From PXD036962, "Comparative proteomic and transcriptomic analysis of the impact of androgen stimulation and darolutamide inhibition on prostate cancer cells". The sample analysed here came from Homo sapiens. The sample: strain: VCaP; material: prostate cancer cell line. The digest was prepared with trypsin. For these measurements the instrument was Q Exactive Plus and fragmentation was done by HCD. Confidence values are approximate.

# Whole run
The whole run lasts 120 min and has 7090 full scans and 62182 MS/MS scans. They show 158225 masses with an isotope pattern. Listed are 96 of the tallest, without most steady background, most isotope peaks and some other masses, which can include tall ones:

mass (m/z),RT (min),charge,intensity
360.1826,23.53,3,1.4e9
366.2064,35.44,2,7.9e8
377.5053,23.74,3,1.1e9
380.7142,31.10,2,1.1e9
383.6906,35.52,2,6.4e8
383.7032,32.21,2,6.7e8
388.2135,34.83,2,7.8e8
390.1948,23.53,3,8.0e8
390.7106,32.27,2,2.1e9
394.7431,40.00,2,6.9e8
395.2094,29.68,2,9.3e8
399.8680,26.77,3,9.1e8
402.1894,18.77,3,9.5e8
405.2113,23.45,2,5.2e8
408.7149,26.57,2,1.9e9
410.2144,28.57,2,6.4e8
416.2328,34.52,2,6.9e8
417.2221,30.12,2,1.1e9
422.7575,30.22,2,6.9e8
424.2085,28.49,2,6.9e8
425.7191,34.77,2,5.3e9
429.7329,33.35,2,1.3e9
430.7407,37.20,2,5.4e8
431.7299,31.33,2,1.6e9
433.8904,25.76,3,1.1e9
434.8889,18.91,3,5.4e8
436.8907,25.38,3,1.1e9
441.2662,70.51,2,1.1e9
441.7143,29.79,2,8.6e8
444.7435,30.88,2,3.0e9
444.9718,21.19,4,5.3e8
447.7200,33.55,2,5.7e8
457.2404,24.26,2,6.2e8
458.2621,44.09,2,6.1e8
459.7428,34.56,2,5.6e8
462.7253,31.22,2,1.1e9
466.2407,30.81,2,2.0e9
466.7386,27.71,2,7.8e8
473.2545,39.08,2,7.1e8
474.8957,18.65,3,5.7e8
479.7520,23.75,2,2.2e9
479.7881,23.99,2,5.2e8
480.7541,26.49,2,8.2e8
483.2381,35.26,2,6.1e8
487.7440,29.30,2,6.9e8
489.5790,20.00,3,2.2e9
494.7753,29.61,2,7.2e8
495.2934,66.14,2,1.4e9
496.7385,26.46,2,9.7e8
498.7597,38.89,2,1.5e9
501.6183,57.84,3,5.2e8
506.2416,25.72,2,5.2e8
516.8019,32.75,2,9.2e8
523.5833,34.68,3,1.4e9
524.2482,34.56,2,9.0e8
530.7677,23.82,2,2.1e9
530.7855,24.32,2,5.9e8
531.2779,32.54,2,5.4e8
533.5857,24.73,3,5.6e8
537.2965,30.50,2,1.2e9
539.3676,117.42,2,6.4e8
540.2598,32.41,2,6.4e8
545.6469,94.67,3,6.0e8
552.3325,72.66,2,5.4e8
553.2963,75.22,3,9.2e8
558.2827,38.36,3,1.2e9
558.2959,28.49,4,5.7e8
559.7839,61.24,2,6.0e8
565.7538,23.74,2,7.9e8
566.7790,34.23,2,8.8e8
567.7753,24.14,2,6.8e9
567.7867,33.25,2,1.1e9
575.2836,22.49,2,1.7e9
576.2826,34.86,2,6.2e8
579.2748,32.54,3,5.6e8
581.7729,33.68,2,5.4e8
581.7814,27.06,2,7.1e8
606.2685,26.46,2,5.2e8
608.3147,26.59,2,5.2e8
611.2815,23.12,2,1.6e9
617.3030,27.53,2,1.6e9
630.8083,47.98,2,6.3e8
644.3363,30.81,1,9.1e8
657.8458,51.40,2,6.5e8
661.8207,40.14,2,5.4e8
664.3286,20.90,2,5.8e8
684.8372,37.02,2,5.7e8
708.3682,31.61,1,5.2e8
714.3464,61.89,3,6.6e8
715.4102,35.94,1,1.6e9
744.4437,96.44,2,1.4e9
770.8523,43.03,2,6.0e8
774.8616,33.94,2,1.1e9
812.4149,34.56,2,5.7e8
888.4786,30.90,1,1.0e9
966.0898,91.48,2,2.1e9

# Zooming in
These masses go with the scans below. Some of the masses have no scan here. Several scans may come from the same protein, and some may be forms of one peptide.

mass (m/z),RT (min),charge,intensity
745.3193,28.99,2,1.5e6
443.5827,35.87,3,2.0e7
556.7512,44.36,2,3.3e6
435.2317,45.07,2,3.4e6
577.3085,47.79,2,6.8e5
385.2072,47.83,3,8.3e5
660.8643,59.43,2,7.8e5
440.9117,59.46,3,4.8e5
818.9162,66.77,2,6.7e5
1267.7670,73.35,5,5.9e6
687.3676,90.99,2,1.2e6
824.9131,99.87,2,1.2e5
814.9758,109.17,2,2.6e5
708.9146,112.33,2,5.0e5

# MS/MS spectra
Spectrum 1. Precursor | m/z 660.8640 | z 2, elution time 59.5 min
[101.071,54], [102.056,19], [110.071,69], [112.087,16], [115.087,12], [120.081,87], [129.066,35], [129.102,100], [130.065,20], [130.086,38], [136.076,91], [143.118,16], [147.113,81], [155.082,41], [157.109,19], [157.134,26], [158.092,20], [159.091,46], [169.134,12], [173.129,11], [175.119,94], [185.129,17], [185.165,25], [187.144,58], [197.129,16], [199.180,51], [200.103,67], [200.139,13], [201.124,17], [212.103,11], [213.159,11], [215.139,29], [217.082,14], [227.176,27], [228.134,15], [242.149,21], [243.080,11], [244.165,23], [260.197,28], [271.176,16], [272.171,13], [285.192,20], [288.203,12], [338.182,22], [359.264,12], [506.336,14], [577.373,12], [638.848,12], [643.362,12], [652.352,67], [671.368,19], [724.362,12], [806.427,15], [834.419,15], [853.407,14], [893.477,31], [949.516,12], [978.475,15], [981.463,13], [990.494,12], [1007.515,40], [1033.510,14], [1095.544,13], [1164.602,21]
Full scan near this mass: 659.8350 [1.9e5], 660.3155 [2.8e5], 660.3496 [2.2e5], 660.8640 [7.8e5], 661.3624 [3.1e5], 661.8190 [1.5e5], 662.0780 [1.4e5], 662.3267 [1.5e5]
Annotated peaks: 175.119 y1 +R; 288.203 y2 +L; 949.516 y7; 1164.602 y9 +NT; 671.368 b5; 834.419 b6 +Y; 1033.510 b8 +QA; 157.109 y1-H2O; 158.092 y1-NH3; 271.176 y2-NH3; 643.362 a5; 806.427 a6; 652.352 p-NH3(2+); 101.071 immonium Q; 112.087 immonium R-NH3; 136.076 immonium Y; 159.091 immonium W
ID: RNTWLYQALR, probability 99%
Protein: C-terminal-binding protein 2 (CTBP2, P56545)

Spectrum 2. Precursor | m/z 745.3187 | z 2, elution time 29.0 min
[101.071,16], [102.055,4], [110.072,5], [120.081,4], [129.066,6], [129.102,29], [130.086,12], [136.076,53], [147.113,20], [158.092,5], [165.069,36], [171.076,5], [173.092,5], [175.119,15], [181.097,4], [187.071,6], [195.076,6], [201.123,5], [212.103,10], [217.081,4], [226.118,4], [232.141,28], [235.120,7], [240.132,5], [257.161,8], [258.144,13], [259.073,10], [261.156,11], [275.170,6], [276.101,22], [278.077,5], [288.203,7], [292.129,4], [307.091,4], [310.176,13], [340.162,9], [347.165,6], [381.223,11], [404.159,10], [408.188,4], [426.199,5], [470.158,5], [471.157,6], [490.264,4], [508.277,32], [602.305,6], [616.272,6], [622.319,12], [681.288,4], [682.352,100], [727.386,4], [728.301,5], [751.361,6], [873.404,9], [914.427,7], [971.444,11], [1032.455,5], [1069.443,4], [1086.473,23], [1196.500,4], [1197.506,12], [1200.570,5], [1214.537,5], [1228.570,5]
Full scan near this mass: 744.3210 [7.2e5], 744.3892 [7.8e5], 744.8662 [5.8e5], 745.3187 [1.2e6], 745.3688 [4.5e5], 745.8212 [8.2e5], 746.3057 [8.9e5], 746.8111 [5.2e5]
Annotated peaks: 147.113 y1 +K; 310.176 y2 +Y; 508.277 y4 +PT; 622.319 y5 +N; 751.361 y6 +E; 914.427 y7 +Y; 971.444 y8 +G; 1086.473 y9 +N[+0.9840]; 1214.537 y10 +Q; 276.101 b2 +M[+15.9949]Q; 404.159 b3 +Q; 129.102 y1-H2O; 130.086 y1-NH3; 490.264 y4-H2O; 1069.443 y9-NH3; 1197.506 y10-NH3; 212.103 b2-CH4SO; 259.073 b2-NH3; 340.162 b3-CH4SO; 101.071 immonium Q; 102.055 immonium E; 136.076 immonium Y
ID: M[+15.9949]QQN[+0.9840]GYENPTYK, probability 99%
Protein: Amyloid-beta precursor protein (APP, P05067)

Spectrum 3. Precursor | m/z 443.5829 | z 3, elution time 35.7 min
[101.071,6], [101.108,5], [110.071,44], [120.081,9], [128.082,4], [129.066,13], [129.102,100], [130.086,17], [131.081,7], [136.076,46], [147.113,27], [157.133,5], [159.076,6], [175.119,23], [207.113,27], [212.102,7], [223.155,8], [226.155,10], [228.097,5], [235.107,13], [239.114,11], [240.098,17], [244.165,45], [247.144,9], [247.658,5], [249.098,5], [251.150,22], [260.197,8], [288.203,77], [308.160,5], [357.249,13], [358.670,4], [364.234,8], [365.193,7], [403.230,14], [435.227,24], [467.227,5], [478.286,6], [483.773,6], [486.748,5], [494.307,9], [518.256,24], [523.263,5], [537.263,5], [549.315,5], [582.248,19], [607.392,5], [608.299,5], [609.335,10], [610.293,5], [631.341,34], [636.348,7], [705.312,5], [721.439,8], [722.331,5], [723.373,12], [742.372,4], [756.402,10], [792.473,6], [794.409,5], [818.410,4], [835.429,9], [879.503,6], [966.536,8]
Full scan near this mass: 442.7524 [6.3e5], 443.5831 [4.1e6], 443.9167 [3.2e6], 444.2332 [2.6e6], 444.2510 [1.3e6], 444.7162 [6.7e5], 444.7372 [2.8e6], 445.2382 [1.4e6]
Annotated peaks: 147.113 y1 +K; 244.165 y2 +P; 357.249 y3 +L; 494.307 y4 +H; 247.658 y4(2+); 607.392 y5 +L; 721.439 y6 +N; 792.473 y7 +A; 879.503 y8 +S; 966.536 y9 +S; 483.773 y9(2+); 537.263 b5; 608.299 b6 +A; 835.429 b8 +NL; 486.748 b9(2+) +H; 129.102 y1-H2O; 130.086 y1-NH3; 226.155 y2-H2O; 705.312 b7-NH3; 818.410 b8-NH3; 101.108 a1; 364.234 internal LHL; 365.193 internal NLH; 110.071 immonium H; 136.076 immonium Y
ID: KYASSANLHLPK, probability 99%
Protein: Alpha-1-antiproteinase (SERPINA1, P34955, Bos taurus), a common contaminant

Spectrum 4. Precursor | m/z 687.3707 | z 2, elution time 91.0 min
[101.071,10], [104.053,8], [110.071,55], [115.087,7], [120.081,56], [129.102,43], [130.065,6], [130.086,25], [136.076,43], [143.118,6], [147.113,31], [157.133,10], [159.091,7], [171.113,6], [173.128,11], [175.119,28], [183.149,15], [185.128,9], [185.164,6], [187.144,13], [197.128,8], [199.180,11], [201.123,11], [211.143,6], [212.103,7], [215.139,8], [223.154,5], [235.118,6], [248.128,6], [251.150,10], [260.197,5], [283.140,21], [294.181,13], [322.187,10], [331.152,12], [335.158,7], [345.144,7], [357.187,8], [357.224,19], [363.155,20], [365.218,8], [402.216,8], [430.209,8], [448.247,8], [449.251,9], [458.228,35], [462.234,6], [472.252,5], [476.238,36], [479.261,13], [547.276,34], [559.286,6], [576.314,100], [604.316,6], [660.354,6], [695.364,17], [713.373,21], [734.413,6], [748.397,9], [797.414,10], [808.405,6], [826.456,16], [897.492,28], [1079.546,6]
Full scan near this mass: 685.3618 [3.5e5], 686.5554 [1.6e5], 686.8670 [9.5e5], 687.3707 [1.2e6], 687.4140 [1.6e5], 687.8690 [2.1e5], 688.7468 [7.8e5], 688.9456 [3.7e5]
Annotated peaks: none
ID: unidentified

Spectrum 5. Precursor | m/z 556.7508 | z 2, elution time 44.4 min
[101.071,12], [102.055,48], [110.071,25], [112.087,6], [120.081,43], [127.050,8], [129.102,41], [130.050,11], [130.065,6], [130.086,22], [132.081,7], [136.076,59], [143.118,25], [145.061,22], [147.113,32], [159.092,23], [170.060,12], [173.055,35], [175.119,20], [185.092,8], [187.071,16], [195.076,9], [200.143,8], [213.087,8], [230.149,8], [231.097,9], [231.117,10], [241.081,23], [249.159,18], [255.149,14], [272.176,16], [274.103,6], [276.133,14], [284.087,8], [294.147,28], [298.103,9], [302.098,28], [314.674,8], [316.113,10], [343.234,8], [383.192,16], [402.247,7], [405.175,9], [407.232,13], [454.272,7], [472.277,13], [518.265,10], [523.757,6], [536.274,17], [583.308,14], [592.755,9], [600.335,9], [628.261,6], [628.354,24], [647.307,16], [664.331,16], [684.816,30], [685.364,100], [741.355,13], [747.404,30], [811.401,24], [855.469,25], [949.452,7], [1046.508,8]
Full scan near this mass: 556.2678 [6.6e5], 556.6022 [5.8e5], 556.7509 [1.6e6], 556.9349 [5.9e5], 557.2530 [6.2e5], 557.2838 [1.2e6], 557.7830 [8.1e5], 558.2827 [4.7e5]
Annotated peaks: 147.113 y1 +K; 294.147 y2 +M[+15.9949]; 407.232 y3 +L; 536.274 y4 +E; 664.331 y5 +Q; 811.401 y6 +F; 173.055 b2 +DG; 302.098 b3 +E; 129.102 y1-H2O; 130.086 y1-NH3; 230.149 y2-CH4SO; 343.234 y3-CH4SO; 472.277 y4-CH4SO; 518.265 y4-H2O; 600.335 y5-CH4SO; 647.307 y5-NH3; 747.404 y6-CH4SO; 284.087 b3-H2O; 145.061 a2; 274.103 a3; 405.175 internal EFQ; 101.071 immonium Q; 102.055 immonium E; 120.081 immonium F
ID: DGEFQELM[+15.9949]K, probability 99%
Protein: Mediator of RNA polymerase II transcription subunit 4 (MED4, Q9NPJ6)
Probably mixed in: EEGIGPENLR [z=2] - 175.119 y1; 316.113 b3; 402.247 y3; 685.364 y6; 855.469 y8

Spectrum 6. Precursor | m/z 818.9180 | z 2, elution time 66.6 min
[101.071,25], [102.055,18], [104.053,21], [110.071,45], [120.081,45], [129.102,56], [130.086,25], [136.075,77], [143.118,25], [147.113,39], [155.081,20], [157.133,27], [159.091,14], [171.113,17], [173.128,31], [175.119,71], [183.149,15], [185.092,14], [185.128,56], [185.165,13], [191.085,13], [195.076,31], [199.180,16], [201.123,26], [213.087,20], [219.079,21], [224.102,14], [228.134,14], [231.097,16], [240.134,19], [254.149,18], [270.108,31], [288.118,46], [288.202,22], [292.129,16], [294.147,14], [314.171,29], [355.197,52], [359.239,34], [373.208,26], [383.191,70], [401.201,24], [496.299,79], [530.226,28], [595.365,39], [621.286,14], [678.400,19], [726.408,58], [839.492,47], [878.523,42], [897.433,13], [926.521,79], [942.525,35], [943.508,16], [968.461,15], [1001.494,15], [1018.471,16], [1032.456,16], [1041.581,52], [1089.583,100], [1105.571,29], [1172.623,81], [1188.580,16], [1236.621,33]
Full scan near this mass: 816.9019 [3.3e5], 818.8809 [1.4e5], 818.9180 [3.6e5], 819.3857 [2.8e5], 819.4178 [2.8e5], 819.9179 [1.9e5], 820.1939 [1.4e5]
Annotated peaks: 175.119 y1 +R; 288.202 y2 +L; 359.239 y3 +A; 496.299 y4 +H; 595.365 y5 +V; 726.408 y6 +M; 839.492 y7 +I; 926.521 y8 +S; 1089.583 y9 +Y; 1236.621 y10 +M[+15.9949]; 231.097 b2 +ET; 288.118 b3 +G; 401.201 b4 +L; 1172.623 y10-CH4SO; 213.087 b2-H2O; 270.108 b3-H2O; 383.191 b4-H2O; 530.226 b5-H2O; 102.055 a1; 373.208 a4; 143.118 internal GL-CO; 157.133 internal AL-CO; 171.113 internal GL; 173.128 internal SI-CO; 185.128 internal AL; 201.123 internal SI; 104.053 immonium M; 110.071 immonium H; 136.075 immonium Y
ID: ETGLM[+15.9949]YSIMVHALR, probability 99%
Protein: DNA-dependent protein kinase catalytic subunit (PRKDC, P78527)

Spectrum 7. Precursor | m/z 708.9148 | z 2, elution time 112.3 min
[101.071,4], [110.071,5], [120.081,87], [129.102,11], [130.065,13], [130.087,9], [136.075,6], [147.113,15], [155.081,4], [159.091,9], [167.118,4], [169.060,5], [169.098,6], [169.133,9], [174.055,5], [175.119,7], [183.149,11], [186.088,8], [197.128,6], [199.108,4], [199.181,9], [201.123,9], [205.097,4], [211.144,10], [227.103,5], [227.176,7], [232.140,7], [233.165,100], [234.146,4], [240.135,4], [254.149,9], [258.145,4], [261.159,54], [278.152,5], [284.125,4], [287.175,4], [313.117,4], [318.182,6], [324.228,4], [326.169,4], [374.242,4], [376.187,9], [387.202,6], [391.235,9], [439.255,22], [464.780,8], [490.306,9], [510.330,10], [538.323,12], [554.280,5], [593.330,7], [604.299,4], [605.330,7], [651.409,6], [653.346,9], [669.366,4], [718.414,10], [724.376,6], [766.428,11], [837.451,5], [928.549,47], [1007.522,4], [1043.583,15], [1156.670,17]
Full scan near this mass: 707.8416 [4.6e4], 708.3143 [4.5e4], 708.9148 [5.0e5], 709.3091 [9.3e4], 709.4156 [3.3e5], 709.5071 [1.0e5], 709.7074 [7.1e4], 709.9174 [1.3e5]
Annotated peaks: 147.113 y1 +K; 278.152 y2 +M; 391.235 y3 +L; 490.306 y4 +V; 605.330 y5 +D; 718.414 y6 +L; 928.549 y8 +PL; 464.780 y8(2+); 1043.583 y9 +D; 1156.670 y10 +L; 261.159 b2 +IF; 374.242 b3 +L; 129.102 y1-H2O; 130.087 y1-NH3; 233.165 a2; 183.149 internal PL-CO; 199.181 internal LL-CO; 211.144 internal PL; 227.176 internal LL; 324.228 internal PLL; 326.169 internal LDP; 376.187 internal FLD; 439.255 internal LDPL; 538.323 internal PLLDV; 651.409 internal PLLDVL; 120.081 immonium F
ID: IFLDPLLDVLMK, probability 99%
Protein: tRNA (guanosine(18)-2'-O)-methyltransferase TARBP1 (TARBP1, Q13395)

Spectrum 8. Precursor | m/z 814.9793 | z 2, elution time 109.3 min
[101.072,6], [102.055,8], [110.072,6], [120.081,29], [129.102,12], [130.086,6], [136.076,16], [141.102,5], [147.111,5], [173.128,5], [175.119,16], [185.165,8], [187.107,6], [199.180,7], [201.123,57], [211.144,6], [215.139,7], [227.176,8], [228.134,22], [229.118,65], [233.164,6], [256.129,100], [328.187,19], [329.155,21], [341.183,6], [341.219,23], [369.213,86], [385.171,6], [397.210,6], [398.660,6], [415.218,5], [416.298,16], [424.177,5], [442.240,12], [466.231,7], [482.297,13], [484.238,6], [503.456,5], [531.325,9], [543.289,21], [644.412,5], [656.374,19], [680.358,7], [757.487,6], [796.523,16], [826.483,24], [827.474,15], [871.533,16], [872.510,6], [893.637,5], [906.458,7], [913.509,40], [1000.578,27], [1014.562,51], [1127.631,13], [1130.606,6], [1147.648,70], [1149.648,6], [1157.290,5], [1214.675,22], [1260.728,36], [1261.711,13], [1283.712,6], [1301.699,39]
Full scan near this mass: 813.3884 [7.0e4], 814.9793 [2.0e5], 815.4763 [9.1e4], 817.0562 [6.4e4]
Annotated peaks: 175.119 y1 +R; 416.298 y3 +LK; 531.325 y4 +D; 644.412 y5 +I; 757.487 y6 +L; 871.533 y7 +N; 1000.578 y8 +E; 1147.648 y9 +F; 1260.728 y10 +I; 256.129 b2 +[+27.9949]-NL; 369.213 b3 +L; 482.297 b4 +I; 228.134 a2; 341.219 a3; 199.180 internal LL-CO; 201.123 internal ID-CO; 227.176 internal LL; 229.118 internal ID; 102.055 immonium E; 120.081 immonium F
ID: [+27.9949]-NLLIFENLIDLKR, probability 85% or something unlisted, probability 15%
Protein: DNA-dependent protein kinase catalytic subunit (PRKDC, P78527)

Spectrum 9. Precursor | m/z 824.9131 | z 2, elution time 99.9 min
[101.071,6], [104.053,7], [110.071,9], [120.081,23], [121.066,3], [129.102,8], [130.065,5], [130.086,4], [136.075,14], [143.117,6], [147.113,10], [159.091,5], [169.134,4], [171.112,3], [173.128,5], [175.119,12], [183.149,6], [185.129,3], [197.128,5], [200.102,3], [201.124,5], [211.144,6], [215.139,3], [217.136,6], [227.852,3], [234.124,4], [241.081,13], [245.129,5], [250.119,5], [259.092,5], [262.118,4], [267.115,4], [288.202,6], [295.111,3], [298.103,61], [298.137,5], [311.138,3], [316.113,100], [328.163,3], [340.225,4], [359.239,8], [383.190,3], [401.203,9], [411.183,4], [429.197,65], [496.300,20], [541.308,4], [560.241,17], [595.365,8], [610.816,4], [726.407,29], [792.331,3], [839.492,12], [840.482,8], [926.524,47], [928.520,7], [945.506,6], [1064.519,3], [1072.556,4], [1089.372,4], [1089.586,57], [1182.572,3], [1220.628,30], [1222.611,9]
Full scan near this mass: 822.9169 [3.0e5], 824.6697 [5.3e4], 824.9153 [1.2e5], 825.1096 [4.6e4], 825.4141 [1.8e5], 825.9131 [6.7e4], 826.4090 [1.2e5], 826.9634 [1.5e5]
Compared with scan 6, the neutral mass is about 11.99 Da heavier. Recurring here: that scan's y2, y3, y4, y5, y6, y7, y8 and y9.
Annotated peaks: 175.119 y1 +R; 288.202 y2 +L; 359.239 y3 +A; 496.300 y4 +H; 595.365 y5 +V; 726.407 y6 +M; 839.492 y7 +I; 926.524 y8 +S; 1089.586 y9 +Y; 1220.628 y10 +M; 610.816 y10(2+); 259.092 b2 +[+27.9949]-ET; 316.113 b3 +G; 429.197 b4 +L; 560.241 b5 +M; 1072.556 y9-NH3; 241.081 b2-H2O; 298.103 b3-H2O; 411.183 b4-H2O; 401.203 a4; 143.117 internal GL-CO; 171.112 internal GL; 173.128 internal SI-CO; 185.129 internal AL; 201.124 internal SI; 267.115 internal MY-CO; 295.111 internal MY; 104.053 immonium M; 110.071 immonium H; 136.075 immonium Y
ID: [+27.9949]-ETGLMYSIMVHALR, probability 90%
Protein: DNA-dependent protein kinase catalytic subunit (PRKDC, P78527)

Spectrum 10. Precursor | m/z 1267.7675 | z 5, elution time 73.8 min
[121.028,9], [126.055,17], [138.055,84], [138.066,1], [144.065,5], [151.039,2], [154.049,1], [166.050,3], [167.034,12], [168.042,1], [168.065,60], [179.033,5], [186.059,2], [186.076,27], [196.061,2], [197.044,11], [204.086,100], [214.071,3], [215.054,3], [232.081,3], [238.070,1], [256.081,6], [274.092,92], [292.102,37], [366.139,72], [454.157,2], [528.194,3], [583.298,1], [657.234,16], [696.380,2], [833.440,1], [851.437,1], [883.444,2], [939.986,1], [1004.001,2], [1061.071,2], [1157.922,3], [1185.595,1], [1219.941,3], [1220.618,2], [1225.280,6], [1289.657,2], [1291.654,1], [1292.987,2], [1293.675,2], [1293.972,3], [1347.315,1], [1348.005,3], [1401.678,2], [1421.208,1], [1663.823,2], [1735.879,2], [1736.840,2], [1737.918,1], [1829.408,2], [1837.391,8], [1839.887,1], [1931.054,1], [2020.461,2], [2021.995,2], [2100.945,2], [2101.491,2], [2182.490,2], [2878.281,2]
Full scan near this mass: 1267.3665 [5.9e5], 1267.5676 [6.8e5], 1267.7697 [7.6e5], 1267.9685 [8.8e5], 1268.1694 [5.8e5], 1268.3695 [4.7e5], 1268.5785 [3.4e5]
Annotated peaks: 583.298 b5; 696.380 b6 +L; 833.440 b7 +H; 1289.657 b11; 883.444 b15(2+); 939.986 b16(2+) +L; 1004.001 b17(2+) +Q; 138.055 oxonium HexNAc fragment; 144.065 oxonium HexNAc fragment; 168.065 oxonium HexNAc-2H2O; 186.076 oxonium HexNAc-H2O; 204.086 oxonium HexNAc; 366.139 oxonium HexHexNAc; 528.194 oxonium Hex2HexNAc; 1225.280 Y1(3+); 1292.987 Y2(3+); 1735.879 Y0(2+)
ID: GFQHLLHTLNQPNHQLQLTTGNGLFINESAK with an N-glycan of about 2864 Da, composition not settled, probability 90%
Protein: Alpha-1-antiproteinase (SERPINA1, P34955, Bos taurus), a common contaminant

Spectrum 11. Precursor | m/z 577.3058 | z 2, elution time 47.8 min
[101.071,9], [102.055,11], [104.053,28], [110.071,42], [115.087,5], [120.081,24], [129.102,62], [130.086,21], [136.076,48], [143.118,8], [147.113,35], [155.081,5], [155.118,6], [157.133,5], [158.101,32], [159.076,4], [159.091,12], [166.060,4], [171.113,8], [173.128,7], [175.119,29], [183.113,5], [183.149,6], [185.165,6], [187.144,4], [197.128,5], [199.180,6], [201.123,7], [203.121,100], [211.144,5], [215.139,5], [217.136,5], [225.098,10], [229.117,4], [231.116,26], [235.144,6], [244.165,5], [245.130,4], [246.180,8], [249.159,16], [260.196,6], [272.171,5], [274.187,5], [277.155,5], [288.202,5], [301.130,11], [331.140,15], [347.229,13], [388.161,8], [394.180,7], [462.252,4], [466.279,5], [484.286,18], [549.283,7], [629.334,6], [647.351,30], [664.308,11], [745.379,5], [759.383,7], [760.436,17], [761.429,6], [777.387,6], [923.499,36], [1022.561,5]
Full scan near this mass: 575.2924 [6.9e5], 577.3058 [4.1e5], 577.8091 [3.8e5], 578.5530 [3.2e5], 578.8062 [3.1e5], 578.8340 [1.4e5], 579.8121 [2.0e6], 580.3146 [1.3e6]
Annotated peaks: 147.113 y1 +K; 260.196 y2 +L; 347.229 y3 +S; 484.286 y4 +H; 647.351 y5 +Y; 760.436 y6 +I; 923.499 y7 +Y; 462.252 y7(2+); 1022.561 y8 +V; 231.116 b2 +MV; 394.180 b3 +Y; 129.102 y1-H2O; 130.086 y1-NH3; 466.279 y4-H2O; 203.121 a2; 173.128 internal SL-CO; 183.113 internal SL-H2O; 201.123 internal SL; 225.098 internal HS; 249.159 internal YI-CO; 277.155 internal YI; 301.130 internal YH; 388.161 internal YHS; 104.053 immonium M; 110.071 immonium H; 136.076 immonium Y
ID: MVYIYHSLK, probability 99%
Protein: Ribosomal oxygenase 2 (RIOX2, Q8IUF8)

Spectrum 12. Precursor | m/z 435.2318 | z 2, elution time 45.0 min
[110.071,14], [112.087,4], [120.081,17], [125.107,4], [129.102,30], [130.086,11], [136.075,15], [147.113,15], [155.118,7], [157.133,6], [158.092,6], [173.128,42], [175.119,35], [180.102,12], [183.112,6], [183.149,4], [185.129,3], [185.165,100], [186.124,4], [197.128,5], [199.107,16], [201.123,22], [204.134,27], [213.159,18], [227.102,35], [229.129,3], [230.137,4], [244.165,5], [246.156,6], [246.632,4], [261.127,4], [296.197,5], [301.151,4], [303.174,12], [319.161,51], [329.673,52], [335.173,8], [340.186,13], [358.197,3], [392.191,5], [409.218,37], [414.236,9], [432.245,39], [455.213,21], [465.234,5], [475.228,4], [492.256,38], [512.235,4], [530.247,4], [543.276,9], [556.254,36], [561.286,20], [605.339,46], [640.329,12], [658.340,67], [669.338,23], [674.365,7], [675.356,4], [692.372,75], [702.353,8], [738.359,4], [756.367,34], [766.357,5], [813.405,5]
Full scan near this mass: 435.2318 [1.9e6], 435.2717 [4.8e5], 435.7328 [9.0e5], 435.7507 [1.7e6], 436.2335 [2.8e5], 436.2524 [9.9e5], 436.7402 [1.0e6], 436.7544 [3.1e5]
Annotated peaks: 175.119 y1 +R; 246.156 y2 +A; 409.218 y3 +Y; 556.254 y4 +M[+15.9949]; 669.338 y5 +L; 335.173 y5(2+); 756.367 y6 +S; 201.123 b2 +LS; 158.092 y1-NH3; 229.129 y2-NH3; 392.191 y3-NH3; 492.256 y4-CH4SO; 605.339 y5-CH4SO; 303.174 y5-CH4SO(2+); 692.372 y6-CH4SO; 738.359 y6-H2O; 183.112 b2-H2O; 296.197 b3-H2O; 173.128 a2; 112.087 immonium R-NH3; 136.075 immonium Y
ID: LSLM[+15.9949]YAR, probability 99%
Protein: DNA-dependent protein kinase catalytic subunit (PRKDC, P78527)

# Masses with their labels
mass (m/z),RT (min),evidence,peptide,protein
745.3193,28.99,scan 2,M[+15.9949]QQN[+0.9840]GYENPTYK,APP
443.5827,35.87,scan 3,KYASSANLHLPK,"SERPINA1 of Bos taurus, a contaminant"
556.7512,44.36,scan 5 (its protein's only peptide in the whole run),DGEFQELM[+15.9949]K,MED4 (rests on one peptide)
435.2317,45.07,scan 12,LSLM[+15.9949]YAR,PRKDC
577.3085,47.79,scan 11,MVYIYHSLK,RIOX2
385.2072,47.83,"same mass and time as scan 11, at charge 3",MVYIYHSLK,RIOX2
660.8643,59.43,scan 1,RNTWLYQALR,CTBP2
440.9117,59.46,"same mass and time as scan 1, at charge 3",RNTWLYQALR,CTBP2
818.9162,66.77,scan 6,ETGLM[+15.9949]YSIMVHALR,PRKDC
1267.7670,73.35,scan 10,"GFQHLLHTLNQPNHQLQLTTGNGLFINESAK, glycosylated (about 2864 Da of glycan, composition uncertain)","SERPINA1 of Bos taurus, a contaminant"
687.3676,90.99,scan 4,unknown,-
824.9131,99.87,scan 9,[+27.9949]-ETGLMYSIMVHALR,PRKDC
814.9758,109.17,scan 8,[+27.9949]-NLLIFENLIDLKR,PRKDC
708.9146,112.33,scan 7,IFLDPLLDVLMK,TARBP1

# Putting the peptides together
- Scans 3 and 10: 2 peptides of Alpha-1-antiproteinase (SERPINA1, P34955, Bos taurus), a common contaminant. These scans cover residues 117-147 and 301-312 of its 416 residues.
- Scans 6, 8, 9 and 12: 3 peptides of DNA-dependent protein kinase catalytic subunit (PRKDC, P78527). These scans cover residues 1974-1986, 2739-2745 and 3976-3989 of its 4128 residues.